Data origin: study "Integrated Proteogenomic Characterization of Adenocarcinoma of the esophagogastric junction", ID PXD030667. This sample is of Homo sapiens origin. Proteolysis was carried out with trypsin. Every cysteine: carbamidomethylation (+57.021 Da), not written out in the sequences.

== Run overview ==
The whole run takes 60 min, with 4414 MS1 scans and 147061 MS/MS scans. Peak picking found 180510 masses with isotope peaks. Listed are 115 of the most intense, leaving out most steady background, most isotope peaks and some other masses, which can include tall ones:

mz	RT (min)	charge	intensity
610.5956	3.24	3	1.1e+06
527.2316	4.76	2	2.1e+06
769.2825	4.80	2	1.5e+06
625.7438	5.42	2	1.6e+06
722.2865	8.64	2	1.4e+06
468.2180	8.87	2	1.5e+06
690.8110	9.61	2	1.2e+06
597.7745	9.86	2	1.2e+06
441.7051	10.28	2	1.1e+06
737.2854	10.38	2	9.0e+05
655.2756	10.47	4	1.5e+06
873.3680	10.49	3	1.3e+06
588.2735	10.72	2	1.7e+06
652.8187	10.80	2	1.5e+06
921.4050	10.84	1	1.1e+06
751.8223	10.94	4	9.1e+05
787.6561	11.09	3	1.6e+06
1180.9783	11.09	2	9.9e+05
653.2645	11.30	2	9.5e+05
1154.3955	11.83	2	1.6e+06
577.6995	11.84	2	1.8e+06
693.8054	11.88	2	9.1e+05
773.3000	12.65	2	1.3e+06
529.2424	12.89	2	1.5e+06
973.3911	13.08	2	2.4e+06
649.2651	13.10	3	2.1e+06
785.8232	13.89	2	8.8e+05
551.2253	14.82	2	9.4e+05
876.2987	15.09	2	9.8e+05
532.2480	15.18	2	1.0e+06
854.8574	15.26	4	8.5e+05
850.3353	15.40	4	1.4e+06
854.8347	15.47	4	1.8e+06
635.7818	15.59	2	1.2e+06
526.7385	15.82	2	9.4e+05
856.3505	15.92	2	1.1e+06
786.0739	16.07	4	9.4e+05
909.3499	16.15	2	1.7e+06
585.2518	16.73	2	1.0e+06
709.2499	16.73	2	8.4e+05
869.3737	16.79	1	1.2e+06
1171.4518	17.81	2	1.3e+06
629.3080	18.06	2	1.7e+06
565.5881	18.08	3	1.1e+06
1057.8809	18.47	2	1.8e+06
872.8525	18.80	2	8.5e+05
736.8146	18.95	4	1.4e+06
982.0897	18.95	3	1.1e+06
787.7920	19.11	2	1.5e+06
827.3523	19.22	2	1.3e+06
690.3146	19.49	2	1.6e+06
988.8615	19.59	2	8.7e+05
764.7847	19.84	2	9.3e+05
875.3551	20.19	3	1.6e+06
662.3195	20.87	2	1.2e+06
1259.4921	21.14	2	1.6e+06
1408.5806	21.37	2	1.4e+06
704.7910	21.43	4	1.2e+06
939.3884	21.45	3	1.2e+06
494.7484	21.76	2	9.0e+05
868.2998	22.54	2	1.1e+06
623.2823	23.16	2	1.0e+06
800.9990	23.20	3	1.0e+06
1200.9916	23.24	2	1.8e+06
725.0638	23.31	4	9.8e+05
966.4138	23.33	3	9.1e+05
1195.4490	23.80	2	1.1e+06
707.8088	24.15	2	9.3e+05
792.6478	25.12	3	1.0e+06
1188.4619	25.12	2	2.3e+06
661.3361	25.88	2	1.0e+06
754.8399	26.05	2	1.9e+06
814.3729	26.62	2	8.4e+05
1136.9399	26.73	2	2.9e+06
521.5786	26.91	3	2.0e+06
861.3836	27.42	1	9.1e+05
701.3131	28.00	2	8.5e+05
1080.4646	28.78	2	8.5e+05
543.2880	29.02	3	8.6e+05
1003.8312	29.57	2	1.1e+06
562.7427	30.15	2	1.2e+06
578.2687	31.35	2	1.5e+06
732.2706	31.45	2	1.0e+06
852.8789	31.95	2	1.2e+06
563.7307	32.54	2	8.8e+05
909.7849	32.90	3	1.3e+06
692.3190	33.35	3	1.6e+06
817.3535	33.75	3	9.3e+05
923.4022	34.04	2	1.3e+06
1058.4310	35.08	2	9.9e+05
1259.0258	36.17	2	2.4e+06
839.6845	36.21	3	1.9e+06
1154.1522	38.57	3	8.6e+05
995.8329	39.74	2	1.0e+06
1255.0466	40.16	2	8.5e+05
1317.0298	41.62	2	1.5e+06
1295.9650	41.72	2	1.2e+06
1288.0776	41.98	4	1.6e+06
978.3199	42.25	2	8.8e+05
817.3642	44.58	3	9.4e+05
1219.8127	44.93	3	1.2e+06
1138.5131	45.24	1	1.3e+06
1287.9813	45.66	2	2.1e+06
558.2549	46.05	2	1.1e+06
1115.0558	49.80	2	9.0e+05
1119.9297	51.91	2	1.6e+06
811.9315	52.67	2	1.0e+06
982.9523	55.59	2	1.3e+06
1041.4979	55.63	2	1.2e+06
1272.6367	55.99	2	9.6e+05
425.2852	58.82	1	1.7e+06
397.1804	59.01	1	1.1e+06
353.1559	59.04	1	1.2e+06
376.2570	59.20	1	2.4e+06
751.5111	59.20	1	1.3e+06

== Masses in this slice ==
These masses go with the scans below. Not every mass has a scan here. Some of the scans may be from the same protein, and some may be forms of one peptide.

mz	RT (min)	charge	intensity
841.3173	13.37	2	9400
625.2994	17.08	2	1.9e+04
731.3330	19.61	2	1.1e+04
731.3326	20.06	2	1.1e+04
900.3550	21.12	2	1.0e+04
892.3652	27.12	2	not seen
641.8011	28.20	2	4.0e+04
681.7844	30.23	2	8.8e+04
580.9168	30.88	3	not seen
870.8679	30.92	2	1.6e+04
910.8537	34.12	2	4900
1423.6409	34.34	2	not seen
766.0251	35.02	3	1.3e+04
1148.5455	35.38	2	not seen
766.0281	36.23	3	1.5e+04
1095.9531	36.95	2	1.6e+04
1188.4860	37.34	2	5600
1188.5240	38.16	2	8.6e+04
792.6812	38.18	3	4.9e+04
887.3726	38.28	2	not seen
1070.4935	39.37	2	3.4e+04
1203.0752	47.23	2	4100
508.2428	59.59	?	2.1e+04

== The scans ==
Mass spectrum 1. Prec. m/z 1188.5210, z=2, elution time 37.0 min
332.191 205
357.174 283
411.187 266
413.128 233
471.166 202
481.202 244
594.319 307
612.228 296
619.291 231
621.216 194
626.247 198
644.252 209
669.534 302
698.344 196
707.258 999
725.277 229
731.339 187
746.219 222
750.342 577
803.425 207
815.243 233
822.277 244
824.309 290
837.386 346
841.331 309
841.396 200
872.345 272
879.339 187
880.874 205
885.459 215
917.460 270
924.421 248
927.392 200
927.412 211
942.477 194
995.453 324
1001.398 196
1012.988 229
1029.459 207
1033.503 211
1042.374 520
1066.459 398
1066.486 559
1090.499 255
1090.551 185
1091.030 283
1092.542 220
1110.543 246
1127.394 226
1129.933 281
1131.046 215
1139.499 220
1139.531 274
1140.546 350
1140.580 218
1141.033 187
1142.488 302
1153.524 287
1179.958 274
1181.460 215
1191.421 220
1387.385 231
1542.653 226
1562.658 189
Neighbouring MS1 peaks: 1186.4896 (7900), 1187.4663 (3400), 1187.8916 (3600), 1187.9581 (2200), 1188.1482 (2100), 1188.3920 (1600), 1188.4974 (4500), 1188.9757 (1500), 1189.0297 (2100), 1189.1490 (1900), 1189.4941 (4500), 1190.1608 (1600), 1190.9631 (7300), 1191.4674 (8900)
Best match: RSS(ph)S(ph)PAELDLKDDLQQTQGK
Probability: 30%
Other possibilities: RS(ph)SS(ph)PAELDLKDDLQQTQGK (confidence 20%); RS(ph)S(ph)SPAELDLKDDLQQTQGK (confidence 10%)
Positional isomers that this scan does not fully resolve.
Protein: Ral GTPase-activating protein subunit alpha-2 (RALGAPA2, Q2PPJ7), if the peptide is right
Fragment assignments, assuming the first:
332.191: y3
746.219: b6
917.460: y8
1066.486: b19-H3PO4++
1139.531: prec-H3PO4++

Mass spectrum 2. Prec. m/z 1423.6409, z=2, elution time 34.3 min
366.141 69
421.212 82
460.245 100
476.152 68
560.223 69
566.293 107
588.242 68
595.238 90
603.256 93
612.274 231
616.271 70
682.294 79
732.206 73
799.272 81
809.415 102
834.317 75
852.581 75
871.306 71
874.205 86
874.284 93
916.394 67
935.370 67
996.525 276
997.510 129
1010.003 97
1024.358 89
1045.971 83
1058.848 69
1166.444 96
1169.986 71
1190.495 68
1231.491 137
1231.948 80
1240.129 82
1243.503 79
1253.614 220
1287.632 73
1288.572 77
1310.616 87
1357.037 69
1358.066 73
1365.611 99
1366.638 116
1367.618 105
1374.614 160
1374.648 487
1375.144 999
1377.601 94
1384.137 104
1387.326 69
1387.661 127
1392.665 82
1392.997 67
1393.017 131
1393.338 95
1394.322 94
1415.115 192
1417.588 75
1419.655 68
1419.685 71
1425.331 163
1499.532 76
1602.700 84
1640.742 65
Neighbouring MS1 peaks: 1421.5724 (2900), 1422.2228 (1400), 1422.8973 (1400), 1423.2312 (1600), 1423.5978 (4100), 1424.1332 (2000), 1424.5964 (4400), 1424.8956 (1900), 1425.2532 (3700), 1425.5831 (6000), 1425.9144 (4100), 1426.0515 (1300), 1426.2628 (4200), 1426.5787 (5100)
Best match: RPNEDS(ph)DEDEEKGAVVPPVHDIYR
Probability: 60%
Protein: Cleavage stimulation factor subunit 3 (CSTF3, Q12996), if the peptide is right
Fragment assignments:
566.293: y4
595.238: b5-NH3
612.274: b5
996.525: y8
1374.648: prec-H3PO4++
1375.144: prec-H3PO4++ isotope
1415.115: prec-NH3++

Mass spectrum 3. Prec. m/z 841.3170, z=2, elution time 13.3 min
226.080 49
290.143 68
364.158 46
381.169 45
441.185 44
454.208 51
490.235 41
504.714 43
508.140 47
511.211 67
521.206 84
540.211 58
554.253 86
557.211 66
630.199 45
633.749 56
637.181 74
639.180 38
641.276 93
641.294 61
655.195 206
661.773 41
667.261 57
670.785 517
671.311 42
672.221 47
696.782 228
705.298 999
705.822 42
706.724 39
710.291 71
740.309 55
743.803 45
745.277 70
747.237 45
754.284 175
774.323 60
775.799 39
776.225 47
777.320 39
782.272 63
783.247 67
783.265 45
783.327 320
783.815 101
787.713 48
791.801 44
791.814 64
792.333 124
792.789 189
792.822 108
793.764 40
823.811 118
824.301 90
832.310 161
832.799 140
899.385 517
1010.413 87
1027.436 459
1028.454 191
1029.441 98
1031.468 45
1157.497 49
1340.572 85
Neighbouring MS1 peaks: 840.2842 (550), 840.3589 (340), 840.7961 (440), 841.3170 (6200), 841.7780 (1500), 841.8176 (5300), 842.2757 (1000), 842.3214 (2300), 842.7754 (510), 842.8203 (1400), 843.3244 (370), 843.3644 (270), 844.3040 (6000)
Best match: SSS(ph)PSEQGSNSTYDR
Probability: 95%
Protein: Discoidin domain-containing receptor 2 (DDR2, Q16832)
Fragment assignments:
290.143: y2
441.185: y8-H2O++
508.140: b5-H2O
554.253: y4
557.211: b6-H3PO4
637.181: b6-H2O
641.294: y5
655.195: b6
661.773: y12-H2O++
670.785: y12++
705.298: y13-H3PO4++
745.277: y13-H2O++
754.284: y13++
783.247: b7
792.333: prec-H3PO4++
832.310: prec-H2O++
832.799: prec-NH3++
899.385: y8
1010.413: y9-NH3
1027.436: y9
1340.572: y12

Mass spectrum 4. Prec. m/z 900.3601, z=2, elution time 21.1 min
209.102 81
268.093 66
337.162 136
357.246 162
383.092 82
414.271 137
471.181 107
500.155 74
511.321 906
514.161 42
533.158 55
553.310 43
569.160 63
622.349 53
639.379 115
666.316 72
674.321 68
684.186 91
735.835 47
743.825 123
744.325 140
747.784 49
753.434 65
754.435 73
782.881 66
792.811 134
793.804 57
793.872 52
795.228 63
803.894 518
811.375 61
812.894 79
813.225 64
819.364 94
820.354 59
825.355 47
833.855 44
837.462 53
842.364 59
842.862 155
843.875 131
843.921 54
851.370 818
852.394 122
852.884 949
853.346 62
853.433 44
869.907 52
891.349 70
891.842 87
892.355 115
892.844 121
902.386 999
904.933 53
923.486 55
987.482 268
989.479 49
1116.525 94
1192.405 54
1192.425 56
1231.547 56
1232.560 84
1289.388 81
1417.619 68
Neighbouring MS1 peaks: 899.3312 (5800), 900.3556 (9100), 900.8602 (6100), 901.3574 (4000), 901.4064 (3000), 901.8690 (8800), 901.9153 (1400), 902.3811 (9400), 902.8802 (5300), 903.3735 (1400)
Best match: SQS(ph)GEDESM(ox)NQPGPIK
Probability: 90%
Other possibilities: S(ph)QSGEDESM(ox)NQPGPIK (confidence 5%)
Positional isomers that this scan does not fully resolve.
Protein: Peroxisomal ATPase PEX1 (PEX1, O43933)
Fragment assignments, assuming the first:
357.246: y3
383.092: b3
414.271: y4
471.181: b5-H3PO4
511.321: y5
569.160: b5
622.349: y6-NH3
639.379: y6
684.186: b6
743.825: y14-H3PO4++
744.325: y14-H3PO4++ isotope
753.434: y7
792.811: y14++
795.228: b7-H2O
813.225: b7
851.370: prec-H3PO4++
891.349: prec-H2O++
891.842: prec-NH3++
923.486: y9-CH4SO
987.482: y9
1116.525: y10
1231.547: y11
1232.560: y11 isotope
1289.388: b11
1417.619: y13

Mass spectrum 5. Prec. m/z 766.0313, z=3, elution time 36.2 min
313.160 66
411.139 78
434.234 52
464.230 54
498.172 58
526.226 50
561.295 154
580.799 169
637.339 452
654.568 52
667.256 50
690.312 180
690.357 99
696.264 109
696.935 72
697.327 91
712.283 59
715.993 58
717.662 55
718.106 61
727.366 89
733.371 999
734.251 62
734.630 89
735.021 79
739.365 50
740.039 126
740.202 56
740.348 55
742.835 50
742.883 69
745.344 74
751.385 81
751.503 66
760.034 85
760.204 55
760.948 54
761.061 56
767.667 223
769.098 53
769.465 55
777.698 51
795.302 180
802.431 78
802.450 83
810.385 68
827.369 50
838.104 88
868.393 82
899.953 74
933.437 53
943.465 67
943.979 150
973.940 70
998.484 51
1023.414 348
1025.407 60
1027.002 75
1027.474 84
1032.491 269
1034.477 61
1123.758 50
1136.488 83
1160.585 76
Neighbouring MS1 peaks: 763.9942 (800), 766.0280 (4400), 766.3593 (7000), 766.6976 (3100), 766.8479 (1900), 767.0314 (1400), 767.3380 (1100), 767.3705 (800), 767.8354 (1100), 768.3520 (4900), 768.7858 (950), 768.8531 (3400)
Best match: RS(ph)SSPAELDLKDDLQQTQGK
Probability: 30%
Other possibilities: RSS(ph)SPAELDLKDDLQQTQGK (confidence 30%); RSSS(ph)PAELDLKDDLQQTQGK (confidence 30%)
Positional isomers that this scan does not fully resolve.
Protein: Ral GTPase-activating protein subunit alpha-2 (RALGAPA2, Q2PPJ7)
Fragment assignments, assuming the first:
313.160: b3-H3PO4
411.139: b3
498.172: b4
561.295: y5
580.799: y10++
637.339: y11++
690.312: b12++
697.327: b7-H3PO4
733.371: prec-H3PO4+++
742.883: y13-NH3++
751.385: y13++
760.034: prec-H2O+++
795.302: b7
802.450: y7
868.393: b15++
899.953: y16++
943.465: y17++
973.940: b17-H2O++
1023.414: b9
1032.491: y9
1136.488: b10
1160.585: y10

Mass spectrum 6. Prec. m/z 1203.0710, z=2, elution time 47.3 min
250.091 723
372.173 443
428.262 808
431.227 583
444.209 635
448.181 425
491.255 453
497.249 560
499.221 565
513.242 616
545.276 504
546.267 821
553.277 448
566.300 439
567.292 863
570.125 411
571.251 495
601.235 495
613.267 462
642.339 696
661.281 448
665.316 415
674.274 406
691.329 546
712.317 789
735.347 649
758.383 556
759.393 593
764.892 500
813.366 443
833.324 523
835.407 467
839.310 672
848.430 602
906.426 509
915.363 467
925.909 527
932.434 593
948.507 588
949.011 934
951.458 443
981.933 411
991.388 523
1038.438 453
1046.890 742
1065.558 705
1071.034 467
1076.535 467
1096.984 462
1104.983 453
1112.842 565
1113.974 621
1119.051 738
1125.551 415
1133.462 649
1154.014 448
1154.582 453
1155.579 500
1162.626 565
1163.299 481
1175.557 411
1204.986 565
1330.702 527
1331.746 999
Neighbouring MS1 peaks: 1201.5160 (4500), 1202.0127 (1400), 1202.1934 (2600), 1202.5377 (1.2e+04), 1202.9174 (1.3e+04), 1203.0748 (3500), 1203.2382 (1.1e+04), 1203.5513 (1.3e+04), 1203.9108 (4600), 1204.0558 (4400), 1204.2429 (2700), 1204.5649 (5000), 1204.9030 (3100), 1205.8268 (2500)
Best match: GDGVT(ph)PPAGTAAPAPPPLSQDVPGR
Probability: 85%
Protein: Histone-lysine N-methyltransferase EHMT2 (EHMT2, Q96KQ7)
Fragment assignments:
428.262: y4
758.383: y7
835.407: b10-H3PO4
906.426: b11-H3PO4
915.363: b10-H2O
948.507: y20++
949.011: y20++ isotope
1162.626: y11
1330.702: y13

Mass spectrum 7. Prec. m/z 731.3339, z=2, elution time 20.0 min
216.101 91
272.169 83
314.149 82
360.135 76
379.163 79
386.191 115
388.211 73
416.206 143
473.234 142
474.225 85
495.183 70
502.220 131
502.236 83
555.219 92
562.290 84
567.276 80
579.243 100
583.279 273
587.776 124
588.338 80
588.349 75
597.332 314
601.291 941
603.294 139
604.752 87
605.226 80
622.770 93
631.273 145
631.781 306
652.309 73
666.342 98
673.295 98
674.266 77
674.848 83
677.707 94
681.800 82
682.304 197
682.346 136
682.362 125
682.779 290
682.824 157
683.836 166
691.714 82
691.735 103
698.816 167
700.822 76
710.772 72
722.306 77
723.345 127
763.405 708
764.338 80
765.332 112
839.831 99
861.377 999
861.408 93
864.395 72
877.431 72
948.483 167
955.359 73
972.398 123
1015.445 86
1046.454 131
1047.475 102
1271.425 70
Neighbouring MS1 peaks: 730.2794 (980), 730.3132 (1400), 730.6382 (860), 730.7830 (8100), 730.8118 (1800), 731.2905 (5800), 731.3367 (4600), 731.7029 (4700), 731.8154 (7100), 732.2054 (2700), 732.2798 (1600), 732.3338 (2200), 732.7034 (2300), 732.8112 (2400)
Best match: VTSQGQPS(ph)PVEPR
Probability: 99%
Protein: Ral GTPase-activating protein subunit alpha-2 (RALGAPA2, Q2PPJ7)
Fragment assignments:
272.169: y2
416.206: b4
473.234: b5
579.243: y10-NH3++
583.279: b6-H2O
597.332: y5
601.291: b6
622.770: y11-NH3++
631.273: y11++
666.342: y6-H3PO4
673.295: y12-NH3++
681.800: y12++
682.346: prec-H3PO4++
763.405: y7-H3PO4
764.338: y6
861.377: y7
948.483: y9-H3PO4
972.398: y8-NH3
1046.454: y9

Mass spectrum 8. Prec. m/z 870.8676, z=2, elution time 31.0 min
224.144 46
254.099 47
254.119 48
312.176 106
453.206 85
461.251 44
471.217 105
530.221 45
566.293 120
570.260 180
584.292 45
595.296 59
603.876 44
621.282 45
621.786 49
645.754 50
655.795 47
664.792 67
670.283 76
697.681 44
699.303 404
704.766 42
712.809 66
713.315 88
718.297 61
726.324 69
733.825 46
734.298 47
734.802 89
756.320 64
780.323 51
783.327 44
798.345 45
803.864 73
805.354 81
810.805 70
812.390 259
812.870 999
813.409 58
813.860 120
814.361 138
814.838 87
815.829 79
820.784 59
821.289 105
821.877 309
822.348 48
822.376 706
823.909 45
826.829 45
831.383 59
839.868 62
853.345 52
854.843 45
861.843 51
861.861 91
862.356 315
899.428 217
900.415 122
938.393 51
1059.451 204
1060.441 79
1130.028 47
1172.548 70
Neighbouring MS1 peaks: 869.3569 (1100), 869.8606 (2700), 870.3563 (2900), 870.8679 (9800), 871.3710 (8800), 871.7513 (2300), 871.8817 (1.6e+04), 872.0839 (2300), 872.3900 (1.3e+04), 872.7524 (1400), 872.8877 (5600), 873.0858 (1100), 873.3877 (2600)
Best match: LSNSS(ph)LCSIEEEHR
Probability: 90%
Other possibilities: LSNS(ph)SLCSIEEEHR (confidence 5%)
Positional isomers that this scan does not fully resolve.
Protein: Ral GTPase-activating protein subunit alpha-2 (RALGAPA2, Q2PPJ7)
Fragment assignments, assuming the first:
312.176: y2
471.217: b5-H3PO4
530.221: y8++
570.260: y4
584.292: b6-H3PO4
621.282: y10-H3PO4++
621.786: y10-H3PO4++ isotope
664.792: y11-H3PO4++
670.283: y10++
699.303: y5
812.390: y6
821.877: prec-H3PO4++
831.383: b8-H3PO4
861.861: prec-H2O++
862.356: prec-NH3++
899.428: y7
1059.451: y8
1172.548: y9

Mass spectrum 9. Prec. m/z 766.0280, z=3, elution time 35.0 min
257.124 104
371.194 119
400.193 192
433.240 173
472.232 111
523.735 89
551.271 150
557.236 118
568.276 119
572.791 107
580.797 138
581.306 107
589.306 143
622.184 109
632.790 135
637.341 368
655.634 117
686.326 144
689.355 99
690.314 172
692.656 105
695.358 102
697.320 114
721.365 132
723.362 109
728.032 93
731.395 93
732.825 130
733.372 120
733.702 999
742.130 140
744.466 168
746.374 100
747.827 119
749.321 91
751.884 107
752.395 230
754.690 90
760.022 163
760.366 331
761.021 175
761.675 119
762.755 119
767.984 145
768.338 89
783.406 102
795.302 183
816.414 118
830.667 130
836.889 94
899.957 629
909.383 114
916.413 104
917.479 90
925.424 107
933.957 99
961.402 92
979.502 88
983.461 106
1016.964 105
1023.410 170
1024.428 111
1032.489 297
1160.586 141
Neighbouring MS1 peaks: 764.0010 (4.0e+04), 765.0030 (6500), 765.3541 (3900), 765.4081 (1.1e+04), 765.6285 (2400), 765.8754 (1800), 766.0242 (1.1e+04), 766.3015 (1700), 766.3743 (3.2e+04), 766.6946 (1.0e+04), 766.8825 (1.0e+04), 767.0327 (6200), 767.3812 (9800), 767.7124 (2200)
Best match: RSSS(ph)PAELDLKDDLQQTQGK
Probability: 90%
Other possibilities: RS(ph)SSPAELDLKDDLQQTQGK (confidence 5%)
Positional isomers that this scan does not fully resolve.
Protein: Ral GTPase-activating protein subunit alpha-2 (RALGAPA2, Q2PPJ7)
Fragment assignments, assuming the first:
257.124: int. QQ
400.193: b4-H3PO4
433.240: y4
568.276: b6-H3PO4
580.797: y10++
632.790: b11++
637.341: y11++
689.355: y6
690.314: b12++
697.320: b7-H3PO4
733.372: prec-H3PO4+++
747.827: b13++
760.022: prec-H2O+++
795.302: b7
899.957: y16++
917.479: y8
925.424: b9-H3PO4
933.957: b17-H3PO4++
983.461: y17++
1023.410: b9
1032.489: y9
1160.586: y10

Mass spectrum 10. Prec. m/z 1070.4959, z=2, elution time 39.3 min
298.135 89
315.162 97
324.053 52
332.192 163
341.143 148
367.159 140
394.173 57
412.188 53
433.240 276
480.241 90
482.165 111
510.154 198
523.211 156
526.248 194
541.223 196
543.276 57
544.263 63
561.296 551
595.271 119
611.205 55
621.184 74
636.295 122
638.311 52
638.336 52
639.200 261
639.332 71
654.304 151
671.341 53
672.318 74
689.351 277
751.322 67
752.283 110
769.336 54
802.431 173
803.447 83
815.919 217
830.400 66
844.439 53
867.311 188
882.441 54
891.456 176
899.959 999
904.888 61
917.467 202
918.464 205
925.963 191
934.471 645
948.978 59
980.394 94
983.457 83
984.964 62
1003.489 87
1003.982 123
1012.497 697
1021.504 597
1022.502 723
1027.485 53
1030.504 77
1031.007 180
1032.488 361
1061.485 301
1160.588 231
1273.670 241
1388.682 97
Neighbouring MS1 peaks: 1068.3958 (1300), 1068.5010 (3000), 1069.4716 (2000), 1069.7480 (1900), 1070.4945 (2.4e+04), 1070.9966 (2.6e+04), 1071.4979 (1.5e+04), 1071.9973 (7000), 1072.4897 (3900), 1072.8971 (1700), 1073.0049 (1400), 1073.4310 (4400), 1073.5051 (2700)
Compared with scan 9, this peptide measures about 156.08 Da lighter. The peaks in common include that scan's y4, y6, y8, y9, y10, y16++ and y17++. Shifted by that mass: scan 9's b9 to 867.311 (b8 here).
Best match: SSS(ph)PAELDLKDDLQQTQGK
Probability: 99%
Protein: Ral GTPase-activating protein subunit alpha-2 (RALGAPA2, Q2PPJ7)
Fragment assignments:
315.162: y3-NH3
324.053: b3-H2O
332.192: y3
341.143: b4-H3PO4
412.188: b5-H3PO4
433.240: y4
482.165: a5
510.154: b5
526.248: int. PAELD
541.223: b6-H3PO4
544.263: y5-NH3
561.296: y5
611.205: a6
621.184: b6-H2O
639.200: b6
639.332: int. PAELDL
654.304: b7-H3PO4
671.341: y6-H2O
672.318: y6-NH3
689.351: y6
752.283: b7
769.336: b8-H3PO4
802.431: y7
815.919: y14++
867.311: b8
891.456: y16-NH3++
899.959: y16++
904.888: b16++
917.467: y8
918.464: y8 isotope
934.471: y17-H3PO4++
980.394: b9
983.457: y17++
1021.504: prec-H3PO4++
1032.488: y9
1061.485: prec-H2O++
1160.588: y10
1273.670: y11
1388.682: y12

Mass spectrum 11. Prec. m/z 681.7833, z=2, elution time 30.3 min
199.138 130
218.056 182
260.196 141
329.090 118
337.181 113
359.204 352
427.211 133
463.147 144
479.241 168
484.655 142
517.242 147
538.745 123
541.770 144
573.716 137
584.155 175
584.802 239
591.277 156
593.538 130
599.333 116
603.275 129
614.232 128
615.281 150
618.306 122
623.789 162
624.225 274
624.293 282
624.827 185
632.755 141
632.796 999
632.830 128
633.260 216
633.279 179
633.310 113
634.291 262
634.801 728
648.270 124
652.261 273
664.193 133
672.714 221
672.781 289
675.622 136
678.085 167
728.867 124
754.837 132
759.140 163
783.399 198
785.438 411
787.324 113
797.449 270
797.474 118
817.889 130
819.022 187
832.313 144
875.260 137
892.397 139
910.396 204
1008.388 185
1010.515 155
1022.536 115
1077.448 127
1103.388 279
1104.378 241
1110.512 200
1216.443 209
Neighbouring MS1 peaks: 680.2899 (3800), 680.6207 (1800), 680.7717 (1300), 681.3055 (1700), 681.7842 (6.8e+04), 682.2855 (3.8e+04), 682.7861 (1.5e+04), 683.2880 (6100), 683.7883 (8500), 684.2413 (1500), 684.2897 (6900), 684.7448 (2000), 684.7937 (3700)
Best match: RSS(ph)S(ph)PAELDLK
Probability: 45%
Other possibilities: RS(ph)SS(ph)PAELDLK (confidence 35%); RS(ph)S(ph)SPAELDLK (confidence 5%)
Positional isomers that this scan does not fully resolve.
Protein: Ral GTPase-activating protein subunit alpha-2 (RALGAPA2, Q2PPJ7)
Fragment assignments, assuming the first:
260.196: y2
329.090: b5-H2O++
599.333: y5-H2O
632.796: prec-H3PO4++
672.781: prec-H2O++
785.438: y7
875.260: b7
1103.388: b9
1216.443: b10

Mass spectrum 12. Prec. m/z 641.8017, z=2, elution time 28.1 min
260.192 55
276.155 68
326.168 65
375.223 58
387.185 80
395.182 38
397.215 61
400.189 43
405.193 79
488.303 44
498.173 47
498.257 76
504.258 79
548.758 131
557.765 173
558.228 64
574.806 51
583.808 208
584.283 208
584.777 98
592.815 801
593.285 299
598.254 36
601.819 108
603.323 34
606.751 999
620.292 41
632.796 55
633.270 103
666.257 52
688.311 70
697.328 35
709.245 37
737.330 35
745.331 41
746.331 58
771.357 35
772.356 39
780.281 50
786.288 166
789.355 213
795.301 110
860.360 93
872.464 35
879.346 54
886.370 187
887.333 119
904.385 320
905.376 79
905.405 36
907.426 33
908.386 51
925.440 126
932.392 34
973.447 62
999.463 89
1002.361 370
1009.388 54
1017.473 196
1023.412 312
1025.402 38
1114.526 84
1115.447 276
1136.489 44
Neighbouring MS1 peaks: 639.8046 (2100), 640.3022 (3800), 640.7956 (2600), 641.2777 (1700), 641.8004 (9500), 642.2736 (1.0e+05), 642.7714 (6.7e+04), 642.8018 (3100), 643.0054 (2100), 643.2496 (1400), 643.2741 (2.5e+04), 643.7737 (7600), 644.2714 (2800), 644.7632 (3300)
Best match: RSS(ph)SPAELDLK
Probability: 35%
Other possibilities: RSSS(ph)PAELDLK (confidence 30%); RS(ph)SSPAELDLK (confidence 30%)
Positional isomers that this scan does not fully resolve.
Protein: Ral GTPase-activating protein subunit alpha-2 (RALGAPA2, Q2PPJ7)
Fragment assignments, assuming the first:
260.192: y2
375.223: y3
400.189: b4-H3PO4
488.303: y4
498.173: b4
592.815: prec-H3PO4++
632.796: prec-H2O++
666.257: b6
697.328: b7-H3PO4
795.301: b7
872.464: y8
908.386: b8
925.440: b9-H3PO4
1023.412: b9
1136.489: b10

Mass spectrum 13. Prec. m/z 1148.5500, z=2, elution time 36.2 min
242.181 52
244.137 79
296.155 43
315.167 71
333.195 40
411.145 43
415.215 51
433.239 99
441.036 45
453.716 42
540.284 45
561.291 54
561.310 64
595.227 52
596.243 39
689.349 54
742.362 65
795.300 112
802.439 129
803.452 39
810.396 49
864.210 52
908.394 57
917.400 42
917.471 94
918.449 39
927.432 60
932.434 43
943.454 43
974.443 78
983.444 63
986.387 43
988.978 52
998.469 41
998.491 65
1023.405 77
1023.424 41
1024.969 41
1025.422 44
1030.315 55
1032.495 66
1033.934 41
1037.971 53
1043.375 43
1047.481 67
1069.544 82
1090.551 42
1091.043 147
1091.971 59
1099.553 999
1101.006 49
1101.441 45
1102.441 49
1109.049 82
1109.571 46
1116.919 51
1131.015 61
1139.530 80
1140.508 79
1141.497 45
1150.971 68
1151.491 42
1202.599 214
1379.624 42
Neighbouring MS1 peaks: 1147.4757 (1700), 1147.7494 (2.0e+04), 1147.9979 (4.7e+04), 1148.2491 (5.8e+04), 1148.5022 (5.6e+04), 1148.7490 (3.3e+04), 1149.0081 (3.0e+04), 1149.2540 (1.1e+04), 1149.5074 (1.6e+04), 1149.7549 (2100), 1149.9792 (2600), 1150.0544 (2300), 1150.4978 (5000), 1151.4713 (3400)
Same neutral mass as scan 9, in a different charge state. Shared peaks include that scan's b7, b9, y4, y6, y8, y9 and y17++.
Best match: RSSS(ph)PAELDLKDDLQQTQGK
Probability: 55%
Other possibilities: RSS(ph)SPAELDLKDDLQQTQGK (confidence 30%); RS(ph)SSPAELDLKDDLQQTQGK (confidence 15%)
Positional isomers that this scan does not fully resolve.
Protein: Ral GTPase-activating protein subunit alpha-2 (RALGAPA2, Q2PPJ7)
Fragment assignments, assuming the first:
244.137: b2
315.167: y3-NH3
433.239: y4
561.291: y5
595.227: b5
689.349: y6
795.300: b7
802.439: y7
810.396: b8-H3PO4
908.394: b8
917.471: y8
932.434: b16++
974.443: b17-NH3++
983.444: y17++
1023.405: b9
1032.495: y9
1037.971: b18-H2O++
1099.553: prec-H3PO4++
1139.530: prec-H2O++
1379.624: b12

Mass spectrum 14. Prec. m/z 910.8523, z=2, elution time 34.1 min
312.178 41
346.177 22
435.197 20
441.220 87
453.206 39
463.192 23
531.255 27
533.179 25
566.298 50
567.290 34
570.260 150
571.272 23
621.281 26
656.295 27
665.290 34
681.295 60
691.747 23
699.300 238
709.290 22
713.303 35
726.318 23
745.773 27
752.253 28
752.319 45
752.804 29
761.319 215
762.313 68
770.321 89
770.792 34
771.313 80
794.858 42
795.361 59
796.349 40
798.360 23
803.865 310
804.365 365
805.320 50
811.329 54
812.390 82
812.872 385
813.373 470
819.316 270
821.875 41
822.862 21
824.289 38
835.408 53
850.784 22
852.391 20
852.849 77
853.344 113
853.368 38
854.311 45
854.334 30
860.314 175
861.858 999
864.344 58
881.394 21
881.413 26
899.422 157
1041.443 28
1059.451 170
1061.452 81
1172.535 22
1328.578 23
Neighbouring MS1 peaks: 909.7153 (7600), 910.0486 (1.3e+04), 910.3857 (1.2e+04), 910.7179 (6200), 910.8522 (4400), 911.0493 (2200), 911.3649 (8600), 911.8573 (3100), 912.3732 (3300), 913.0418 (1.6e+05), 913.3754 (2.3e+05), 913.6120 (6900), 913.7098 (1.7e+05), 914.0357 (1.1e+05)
Relative to scan 8, this peptide measures about 79.97 Da heavier. The peaks in common include that scan's y2, y4, y5, y6, y7, y8 and y9.
Best match: LS(ph)NSS(ph)LCSIEEEHR
Probability: 65%
Other possibilities: LSNS(ph)S(ph)LCSIEEEHR (confidence 30%); LS(ph)NS(ph)SLCSIEEEHR (confidence 5%)
Positional isomers that this scan does not fully resolve.
Protein: Ral GTPase-activating protein subunit alpha-2 (RALGAPA2, Q2PPJ7)
Fragment assignments, assuming the first:
312.178: y2
441.220: y3
570.260: y4
621.281: y10-H3PO4++
681.295: y5-H2O
699.300: y5
795.361: y6-NH3
805.320: y13-H3PO4++
812.390: y6
854.311: y13++
861.858: prec-H3PO4++
881.413: y7-H2O
899.422: y7
1041.443: y8-H2O
1059.451: y8
1172.535: y9
1328.578: y11-H3PO4

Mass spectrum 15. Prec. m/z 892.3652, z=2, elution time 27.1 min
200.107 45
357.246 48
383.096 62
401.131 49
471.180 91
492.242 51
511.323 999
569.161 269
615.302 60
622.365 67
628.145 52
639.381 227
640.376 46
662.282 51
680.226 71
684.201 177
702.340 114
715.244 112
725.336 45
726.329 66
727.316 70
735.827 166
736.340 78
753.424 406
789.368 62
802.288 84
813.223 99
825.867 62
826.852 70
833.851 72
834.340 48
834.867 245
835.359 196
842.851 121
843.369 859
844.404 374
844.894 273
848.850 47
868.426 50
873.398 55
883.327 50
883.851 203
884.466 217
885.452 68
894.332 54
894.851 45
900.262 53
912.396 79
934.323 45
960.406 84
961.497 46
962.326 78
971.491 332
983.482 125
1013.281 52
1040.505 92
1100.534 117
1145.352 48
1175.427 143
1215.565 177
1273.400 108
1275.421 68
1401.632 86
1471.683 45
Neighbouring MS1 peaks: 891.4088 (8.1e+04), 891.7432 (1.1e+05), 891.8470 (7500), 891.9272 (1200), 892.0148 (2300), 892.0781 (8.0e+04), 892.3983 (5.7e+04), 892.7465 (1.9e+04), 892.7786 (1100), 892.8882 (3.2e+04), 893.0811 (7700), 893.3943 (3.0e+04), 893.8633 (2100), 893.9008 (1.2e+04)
Against scan 4, the neutral mass is about 15.99 Da lighter. The peaks in common include that scan's b3, b5, b7, y3, y5, y6 and y7. Shifted by that mass: scan 4's b11 to 1273.400, y9 to 971.491, y10 to 1100.534, y11 to 1215.565, y13 to 1401.632.
Best match: SQS(ph)GEDESMNQPGPIK
Probability: 70%
Other possibilities: S(ph)QSGEDESMNQPGPIK (confidence 25%)
Positional isomers that this scan does not fully resolve.
Protein: Peroxisomal ATPase PEX1 (PEX1, O43933)
Fragment assignments, assuming the first:
357.246: y3
383.096: b3
471.180: b5-H3PO4
511.323: y5
569.161: b5
639.381: y6
715.244: b7-H3PO4
735.827: y14-H3PO4++
753.424: y7
802.288: b8-H3PO4
813.223: b7
843.369: prec-H3PO4++
848.850: y15++
883.851: prec-NH3++
884.466: y8
900.262: b8
971.491: y9
1013.281: b9-H2O
1100.534: y10
1145.352: b10
1175.427: b11-H3PO4
1215.565: y11
1273.400: b11
1401.632: y13

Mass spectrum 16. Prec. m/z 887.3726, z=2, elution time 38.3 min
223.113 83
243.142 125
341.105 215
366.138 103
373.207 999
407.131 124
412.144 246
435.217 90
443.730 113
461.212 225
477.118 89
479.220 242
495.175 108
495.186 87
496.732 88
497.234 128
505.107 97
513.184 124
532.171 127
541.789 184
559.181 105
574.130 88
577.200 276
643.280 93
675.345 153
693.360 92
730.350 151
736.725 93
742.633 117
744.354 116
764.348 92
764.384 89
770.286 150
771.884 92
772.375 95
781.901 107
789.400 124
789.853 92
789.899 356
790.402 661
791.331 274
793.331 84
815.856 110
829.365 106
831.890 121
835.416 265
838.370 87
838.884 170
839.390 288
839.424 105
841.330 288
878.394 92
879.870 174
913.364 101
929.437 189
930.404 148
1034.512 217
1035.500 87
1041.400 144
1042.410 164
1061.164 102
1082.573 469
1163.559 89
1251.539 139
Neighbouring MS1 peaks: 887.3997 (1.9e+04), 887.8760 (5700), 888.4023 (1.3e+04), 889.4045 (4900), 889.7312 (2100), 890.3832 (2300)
Best match: (ac)-S(ph)GDGATEQAAEYVPEK
Probability: 99%
Protein: Cleavage stimulation factor subunit 3 (CSTF3, Q12996)
Fragment assignments:
341.105: b4-H3PO4
373.207: y3
412.144: b5-H3PO4
764.384: y6
770.286: b8-H3PO4
835.416: y7
838.370: prec-H3PO4++
841.330: b9-H3PO4
1034.512: y9
1041.400: b11-H3PO4
1042.410: b11-H3PO4 isotope
1163.559: y10

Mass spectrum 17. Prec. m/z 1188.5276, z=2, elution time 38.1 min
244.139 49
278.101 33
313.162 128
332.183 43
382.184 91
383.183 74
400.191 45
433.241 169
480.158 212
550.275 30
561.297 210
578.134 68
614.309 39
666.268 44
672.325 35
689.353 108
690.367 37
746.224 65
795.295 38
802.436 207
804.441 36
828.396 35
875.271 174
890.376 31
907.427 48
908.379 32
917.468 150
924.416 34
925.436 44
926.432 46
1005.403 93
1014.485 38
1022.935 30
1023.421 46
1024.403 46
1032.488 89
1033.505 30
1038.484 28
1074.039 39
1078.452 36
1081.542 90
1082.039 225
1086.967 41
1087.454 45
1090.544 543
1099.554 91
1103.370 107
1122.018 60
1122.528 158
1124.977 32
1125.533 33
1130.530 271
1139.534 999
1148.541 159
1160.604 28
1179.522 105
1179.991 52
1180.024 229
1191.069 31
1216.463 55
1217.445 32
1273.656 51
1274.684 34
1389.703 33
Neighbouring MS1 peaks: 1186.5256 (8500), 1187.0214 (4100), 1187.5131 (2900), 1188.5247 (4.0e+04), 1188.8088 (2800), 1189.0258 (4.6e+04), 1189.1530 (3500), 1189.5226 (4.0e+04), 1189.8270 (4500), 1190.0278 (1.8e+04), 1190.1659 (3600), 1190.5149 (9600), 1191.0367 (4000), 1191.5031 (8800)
Against scan 9, the neutral mass is about 79.98 Da heavier. Recurring here: that scan's y4, y6, y8, y9 and y10. Moved by the same mass: that scan's b7 to 875.271, b9 to 1103.370.
Best match: RSS(ph)S(ph)PAELDLKDDLQQTQGK
Probability: 75%
Other possibilities: RS(ph)SS(ph)PAELDLKDDLQQTQGK (confidence 20%)
Positional isomers that this scan does not fully resolve.
Protein: Ral GTPase-activating protein subunit alpha-2 (RALGAPA2, Q2PPJ7)
Fragment assignments, assuming the first:
244.139: b2
313.162: b3-H3PO4
433.241: y4
480.158: b4-H3PO4
561.297: y5
578.134: b4
672.325: y6-NH3
689.353: y6
746.224: b6
802.436: y7
875.271: b7
890.376: b8-H3PO4
908.379: b15++
917.468: y8
1005.403: b9-H3PO4
1014.485: y9-H2O
1022.935: b17++
1032.488: y9
1078.452: b18-NH3++
1086.967: b18++
1103.370: b9
1139.534: prec-H3PO4++
1160.604: y10
1179.522: prec-H2O++
1180.024: prec-NH3++
1216.463: b10
1273.656: y11

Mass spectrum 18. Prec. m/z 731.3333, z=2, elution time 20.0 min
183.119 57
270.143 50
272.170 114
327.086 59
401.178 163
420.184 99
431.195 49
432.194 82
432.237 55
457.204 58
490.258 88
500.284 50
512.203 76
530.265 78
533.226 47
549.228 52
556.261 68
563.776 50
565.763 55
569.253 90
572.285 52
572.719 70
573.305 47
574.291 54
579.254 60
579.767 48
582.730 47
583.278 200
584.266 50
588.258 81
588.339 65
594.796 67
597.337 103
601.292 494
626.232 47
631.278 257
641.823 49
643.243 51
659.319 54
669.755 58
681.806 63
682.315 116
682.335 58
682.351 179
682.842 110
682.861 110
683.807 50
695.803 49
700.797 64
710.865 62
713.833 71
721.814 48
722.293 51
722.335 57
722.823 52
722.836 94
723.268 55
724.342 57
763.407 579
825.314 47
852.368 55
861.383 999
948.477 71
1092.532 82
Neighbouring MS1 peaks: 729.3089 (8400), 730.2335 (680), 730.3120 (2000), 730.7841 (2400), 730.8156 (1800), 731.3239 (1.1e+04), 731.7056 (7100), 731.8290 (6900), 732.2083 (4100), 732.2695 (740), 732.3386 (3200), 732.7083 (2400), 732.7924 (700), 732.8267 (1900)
Same precursor as scan 7 and at about the same time. The peaks in common include that scan's b6, y2, y5, y7, y11++ and y12++.
Best match: VTSQGQPS(ph)PVEPR
Probability: 99%
Protein: Ral GTPase-activating protein subunit alpha-2 (RALGAPA2, Q2PPJ7)
Fragment assignments:
270.143: b3-H2O
272.170: y2
401.178: int. SQGQ
431.195: y7++
500.284: y4
579.254: y10-NH3++
583.278: b6-H2O
584.266: b6-NH3
597.337: y5
601.292: b6
631.278: y11++
681.806: y12++
682.351: prec-H3PO4++
722.335: prec-H2O++
722.823: prec-NH3++
722.836: prec-H2O++ isotope
763.407: y7-H3PO4
861.383: y7
948.477: y9-H3PO4
1092.532: b11-H3PO4

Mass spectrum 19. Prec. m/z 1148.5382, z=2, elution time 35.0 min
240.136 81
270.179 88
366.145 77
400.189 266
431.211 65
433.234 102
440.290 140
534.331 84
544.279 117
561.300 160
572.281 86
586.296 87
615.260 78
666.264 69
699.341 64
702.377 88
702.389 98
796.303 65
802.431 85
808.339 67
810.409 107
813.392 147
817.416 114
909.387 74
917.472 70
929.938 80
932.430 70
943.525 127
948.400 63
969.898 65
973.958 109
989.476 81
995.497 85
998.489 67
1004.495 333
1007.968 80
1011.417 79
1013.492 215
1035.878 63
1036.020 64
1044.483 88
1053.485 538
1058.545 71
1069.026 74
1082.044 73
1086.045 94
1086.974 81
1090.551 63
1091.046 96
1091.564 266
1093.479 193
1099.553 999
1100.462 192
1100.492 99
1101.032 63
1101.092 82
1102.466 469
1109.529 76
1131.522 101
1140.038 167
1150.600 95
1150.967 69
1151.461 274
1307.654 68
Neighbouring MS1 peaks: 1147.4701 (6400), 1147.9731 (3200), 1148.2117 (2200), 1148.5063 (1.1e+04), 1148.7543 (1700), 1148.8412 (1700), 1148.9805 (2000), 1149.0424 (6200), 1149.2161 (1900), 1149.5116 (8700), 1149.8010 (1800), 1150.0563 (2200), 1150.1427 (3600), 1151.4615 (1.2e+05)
Relative to scan 10, this peptide measures about 156.08 Da heavier. The peaks in common include that scan's y4, y5, y7 and y8.
Best match: RSSS(ph)PAELDLKDDLQQTQGK
Probability: 65%
Other possibilities: RSS(ph)SPAELDLKDDLQQTQGK (confidence 10%); RS(ph)SSPAELDLKDDLQQTQGK (confidence 10%)
Positional isomers that this scan does not fully resolve.
Protein: Ral GTPase-activating protein subunit alpha-2 (RALGAPA2, Q2PPJ7)
Fragment assignments, assuming the first:
400.189: b4-H3PO4
433.234: y4
544.279: y5-NH3
561.300: y5
572.281: y10-NH3++
666.264: b6
802.431: y7
810.409: b8-H3PO4
917.472: y8
932.430: b16++
973.958: b17-H2O++
1099.553: prec-H3PO4++
1140.038: prec-NH3++

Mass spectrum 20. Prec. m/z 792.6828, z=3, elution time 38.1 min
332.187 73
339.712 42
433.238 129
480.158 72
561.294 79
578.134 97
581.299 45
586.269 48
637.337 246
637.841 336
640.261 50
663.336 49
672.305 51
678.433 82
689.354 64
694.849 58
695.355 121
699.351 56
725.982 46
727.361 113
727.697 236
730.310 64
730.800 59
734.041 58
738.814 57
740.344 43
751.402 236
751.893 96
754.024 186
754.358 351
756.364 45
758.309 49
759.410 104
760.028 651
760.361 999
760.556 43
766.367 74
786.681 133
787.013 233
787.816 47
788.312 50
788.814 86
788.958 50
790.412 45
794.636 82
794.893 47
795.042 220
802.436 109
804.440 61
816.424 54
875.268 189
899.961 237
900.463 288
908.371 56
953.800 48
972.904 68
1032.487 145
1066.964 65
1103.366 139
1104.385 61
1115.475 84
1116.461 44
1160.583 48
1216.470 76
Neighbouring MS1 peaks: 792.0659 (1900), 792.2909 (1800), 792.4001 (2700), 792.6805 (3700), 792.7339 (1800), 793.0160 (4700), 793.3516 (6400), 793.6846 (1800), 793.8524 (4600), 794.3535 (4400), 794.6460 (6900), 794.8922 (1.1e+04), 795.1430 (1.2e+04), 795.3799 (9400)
Against scan 9, the neutral mass is about 79.96 Da heavier. The peaks in common include that scan's y4, y6, y9, y10, y11++ and y16++. Shifted by that mass, divided by the ion's charge: scan 9's b7 to 875.268, b9 to 1103.366, b13++ to 787.816.
Best match: RS(ph)SS(ph)PAELDLKDDLQQTQGK
Probability: 55%
Other possibilities: RSS(ph)S(ph)PAELDLKDDLQQTQGK (confidence 30%); RS(ph)S(ph)SPAELDLKDDLQQTQGK (confidence 10%)
Positional isomers that this scan does not fully resolve.
Protein: Ral GTPase-activating protein subunit alpha-2 (RALGAPA2, Q2PPJ7)
Fragment assignments, assuming the first:
332.187: y3
433.238: y4
480.158: b4-H3PO4
561.294: y5
578.134: b4
637.337: y11++
637.841: y11++ isotope
689.354: y6
694.849: y12++
738.814: b13-H3PO4++
751.402: y13++
760.028: prec-H3PO4+++
760.361: prec-H3PO4+++ isotope
786.681: prec-H2O+++
787.013: prec-NH3+++
787.816: b13++
788.312: b13++ isotope
788.814: b13++ 2nd isotope
802.436: y7
875.268: b7
899.961: y16++
900.463: y16++ isotope
908.371: b15++
1032.487: y9
1103.366: b9
1115.475: b19++
1160.583: y10
1216.470: b10

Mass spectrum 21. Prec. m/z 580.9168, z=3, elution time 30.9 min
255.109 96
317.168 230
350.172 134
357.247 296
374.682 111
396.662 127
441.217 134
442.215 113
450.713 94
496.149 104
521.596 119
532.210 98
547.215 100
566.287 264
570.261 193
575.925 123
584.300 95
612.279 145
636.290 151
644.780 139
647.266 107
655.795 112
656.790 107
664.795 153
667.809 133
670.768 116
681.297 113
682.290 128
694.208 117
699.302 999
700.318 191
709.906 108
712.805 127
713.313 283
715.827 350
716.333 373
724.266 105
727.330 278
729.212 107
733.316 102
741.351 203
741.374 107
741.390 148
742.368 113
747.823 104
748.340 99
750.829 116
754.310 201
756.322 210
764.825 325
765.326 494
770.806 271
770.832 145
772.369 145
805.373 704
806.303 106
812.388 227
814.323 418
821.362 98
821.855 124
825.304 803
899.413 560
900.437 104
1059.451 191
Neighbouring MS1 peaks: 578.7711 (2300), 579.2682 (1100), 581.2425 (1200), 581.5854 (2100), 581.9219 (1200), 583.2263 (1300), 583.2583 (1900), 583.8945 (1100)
Same neutral mass as scan 8, at another charge and at about the same time. Shared peaks include that scan's y4, y5, y6, y7 and y8.
Best match: LSNSS(ph)LCSIEEEHR
Probability: 65%
Other possibilities: LSNS(ph)SLCSIEEEHR (confidence 30%)
Positional isomers that this scan does not fully resolve.
Protein: Ral GTPase-activating protein subunit alpha-2 (RALGAPA2, Q2PPJ7)
Fragment assignments, assuming the first:
441.217: y3
570.261: y4
584.300: b6-H3PO4
664.795: y11-H3PO4++
681.297: y5-H2O
699.302: y5
765.326: y13-H3PO4++
770.806: y12++
812.388: y6
814.323: y13++
899.413: y7
1059.451: y8

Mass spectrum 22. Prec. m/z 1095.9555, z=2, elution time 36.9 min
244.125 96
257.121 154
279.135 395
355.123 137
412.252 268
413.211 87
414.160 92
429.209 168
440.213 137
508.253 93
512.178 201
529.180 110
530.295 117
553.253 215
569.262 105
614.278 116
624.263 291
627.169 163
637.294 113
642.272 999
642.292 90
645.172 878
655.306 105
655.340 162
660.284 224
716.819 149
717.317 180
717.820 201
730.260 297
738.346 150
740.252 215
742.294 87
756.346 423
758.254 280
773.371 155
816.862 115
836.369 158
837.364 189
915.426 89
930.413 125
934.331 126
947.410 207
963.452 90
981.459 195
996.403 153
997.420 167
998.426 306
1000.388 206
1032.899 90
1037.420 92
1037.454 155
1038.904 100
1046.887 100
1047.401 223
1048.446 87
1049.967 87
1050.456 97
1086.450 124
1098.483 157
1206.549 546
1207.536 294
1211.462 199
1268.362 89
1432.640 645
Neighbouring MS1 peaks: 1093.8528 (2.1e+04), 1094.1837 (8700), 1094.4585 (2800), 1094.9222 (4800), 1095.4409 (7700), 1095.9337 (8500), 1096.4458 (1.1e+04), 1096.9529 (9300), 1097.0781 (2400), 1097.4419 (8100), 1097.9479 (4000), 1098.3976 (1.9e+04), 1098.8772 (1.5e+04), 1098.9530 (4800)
Best match: S(ph)SSTSDIPEPLCSDSSQGQK selected as M+1
Probability: 35%
Other possibilities: SSSTS(ph)DIPEPLCSDSSQGQK selected as M+1 (confidence 15%); SSS(ph)TSDIPEPLCSDSSQGQK selected as M+1 (confidence 10%); SSST(ph)SDIPEPLCSDSSQGQK selected as M+1 (confidence 10%)
Positional isomers that this scan does not fully resolve.
Protein: Ral GTPase-activating protein subunit alpha-2 (RALGAPA2, Q2PPJ7), if the peptide is right
Fragment assignments, assuming the first:
627.169: b6-H2O
645.172: b6
660.284: b7-H3PO4
716.819: y13++
717.317: y13++ isotope
717.820: y13++ 2nd isotope
730.260: a7
740.252: b7-H2O
758.254: b7
773.371: y14++
836.369: y8
996.403: y9
1086.450: prec-H2O++
1206.549: y11
1432.640: y13

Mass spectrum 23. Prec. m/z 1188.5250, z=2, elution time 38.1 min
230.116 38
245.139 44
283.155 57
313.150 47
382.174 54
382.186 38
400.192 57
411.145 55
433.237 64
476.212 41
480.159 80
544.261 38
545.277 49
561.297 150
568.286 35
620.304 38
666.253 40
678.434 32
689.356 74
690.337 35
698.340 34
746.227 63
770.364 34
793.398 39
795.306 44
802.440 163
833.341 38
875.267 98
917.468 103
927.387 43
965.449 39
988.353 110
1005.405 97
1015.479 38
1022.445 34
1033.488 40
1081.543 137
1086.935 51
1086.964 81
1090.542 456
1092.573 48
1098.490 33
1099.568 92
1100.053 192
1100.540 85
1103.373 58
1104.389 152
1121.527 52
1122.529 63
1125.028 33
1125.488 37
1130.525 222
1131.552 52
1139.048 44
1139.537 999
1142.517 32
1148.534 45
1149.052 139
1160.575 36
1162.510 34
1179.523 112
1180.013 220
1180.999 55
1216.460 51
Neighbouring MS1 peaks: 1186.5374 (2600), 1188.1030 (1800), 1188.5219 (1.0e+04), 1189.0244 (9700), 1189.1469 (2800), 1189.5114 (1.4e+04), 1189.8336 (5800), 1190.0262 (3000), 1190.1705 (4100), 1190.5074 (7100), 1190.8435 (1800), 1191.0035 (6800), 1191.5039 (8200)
Against scan 9, this peptide measures about 79.97 Da heavier. Shared peaks include scan 9's y4, y6, y8 and y10. Moved by the same mass: that scan's b7 to 875.267, b9 to 1103.373.
Best match: RSS(ph)S(ph)PAELDLKDDLQQTQGK
Probability: 50%
Other possibilities: RS(ph)SS(ph)PAELDLKDDLQQTQGK (confidence 40%); RS(ph)S(ph)SPAELDLKDDLQQTQGK (confidence 5%)
Positional isomers that this scan does not fully resolve.
Protein: Ral GTPase-activating protein subunit alpha-2 (RALGAPA2, Q2PPJ7)
Fragment assignments, assuming the first:
411.145: b3
433.237: y4
480.159: b4-H3PO4
561.297: y5
689.356: y6
746.227: b6
802.440: y7
875.267: b7
917.468: y8
988.353: b8
1005.405: b9-H3PO4
1015.479: y9-NH3
1086.964: b18++
1103.373: b9
1139.537: prec-H3PO4++
1160.575: y10
1179.523: prec-H2O++
1180.013: prec-NH3++
1216.460: b10

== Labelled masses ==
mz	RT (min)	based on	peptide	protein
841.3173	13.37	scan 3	SSS(ph)PSEQGSNSTYDR	DDR2
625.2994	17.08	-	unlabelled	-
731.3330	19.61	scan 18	VTSQGQPS(ph)PVEPR	RALGAPA2
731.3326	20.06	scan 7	VTSQGQPS(ph)PVEPR	RALGAPA2
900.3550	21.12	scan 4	SQS(ph)GEDESM(ox)NQPGPIK (site uncertain)	PEX1
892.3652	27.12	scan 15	SQS(ph)GEDESMNQPGPIK (site uncertain)	PEX1
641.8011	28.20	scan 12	RSS(ph)SPAELDLK (site uncertain)	RALGAPA2
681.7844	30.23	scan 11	RSS(ph)S(ph)PAELDLK (site uncertain)	RALGAPA2
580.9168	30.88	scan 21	LSNSS(ph)LCSIEEEHR (site uncertain)	RALGAPA2
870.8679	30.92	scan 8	LSNSS(ph)LCSIEEEHR (site uncertain)	RALGAPA2
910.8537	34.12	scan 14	LS(ph)NSS(ph)LCSIEEEHR (site uncertain)	RALGAPA2
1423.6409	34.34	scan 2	RPNEDS(ph)DEDEEKGAVVPPVHDIYR (uncertain)	CSTF3, if the peptide is right
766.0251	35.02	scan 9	RSSS(ph)PAELDLKDDLQQTQGK (site uncertain)	RALGAPA2
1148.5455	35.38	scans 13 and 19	RSSS(ph)PAELDLKDDLQQTQGK (site uncertain)	RALGAPA2
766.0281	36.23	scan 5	RS(ph)SSPAELDLKDDLQQTQGK (site uncertain)	RALGAPA2
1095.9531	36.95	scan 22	S(ph)SSTSDIPEPLCSDSSQGQK selected as M+1 (only a guess)	RALGAPA2, if the peptide is right
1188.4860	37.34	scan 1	RSS(ph)S(ph)PAELDLKDDLQQTQGK (only a guess)	RALGAPA2, if the peptide is right
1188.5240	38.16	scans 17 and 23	RSS(ph)S(ph)PAELDLKDDLQQTQGK (site uncertain)	RALGAPA2
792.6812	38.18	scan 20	RS(ph)SS(ph)PAELDLKDDLQQTQGK (site uncertain)	RALGAPA2
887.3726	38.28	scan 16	(ac)-S(ph)GDGATEQAAEYVPEK	CSTF3
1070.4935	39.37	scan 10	SSS(ph)PAELDLKDDLQQTQGK	RALGAPA2
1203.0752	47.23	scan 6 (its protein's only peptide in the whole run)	GDGVT(ph)PPAGTAAPAPPPLSQDVPGR	EHMT2 (rests on one peptide)
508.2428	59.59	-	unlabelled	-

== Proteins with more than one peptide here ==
- Scans 5, 7, 8, 9, 10, 11, 12, 13, 14, 17, 18, 19, 20, 21 and 23: 5 peptides of Ral GTPase-activating protein subunit alpha-2 (RALGAPA2, Q2PPJ7). These scans cover residues 372-385, 818-837 and 1586-1598 of its 1873 residues. Scans 1 and 22 may belong here too.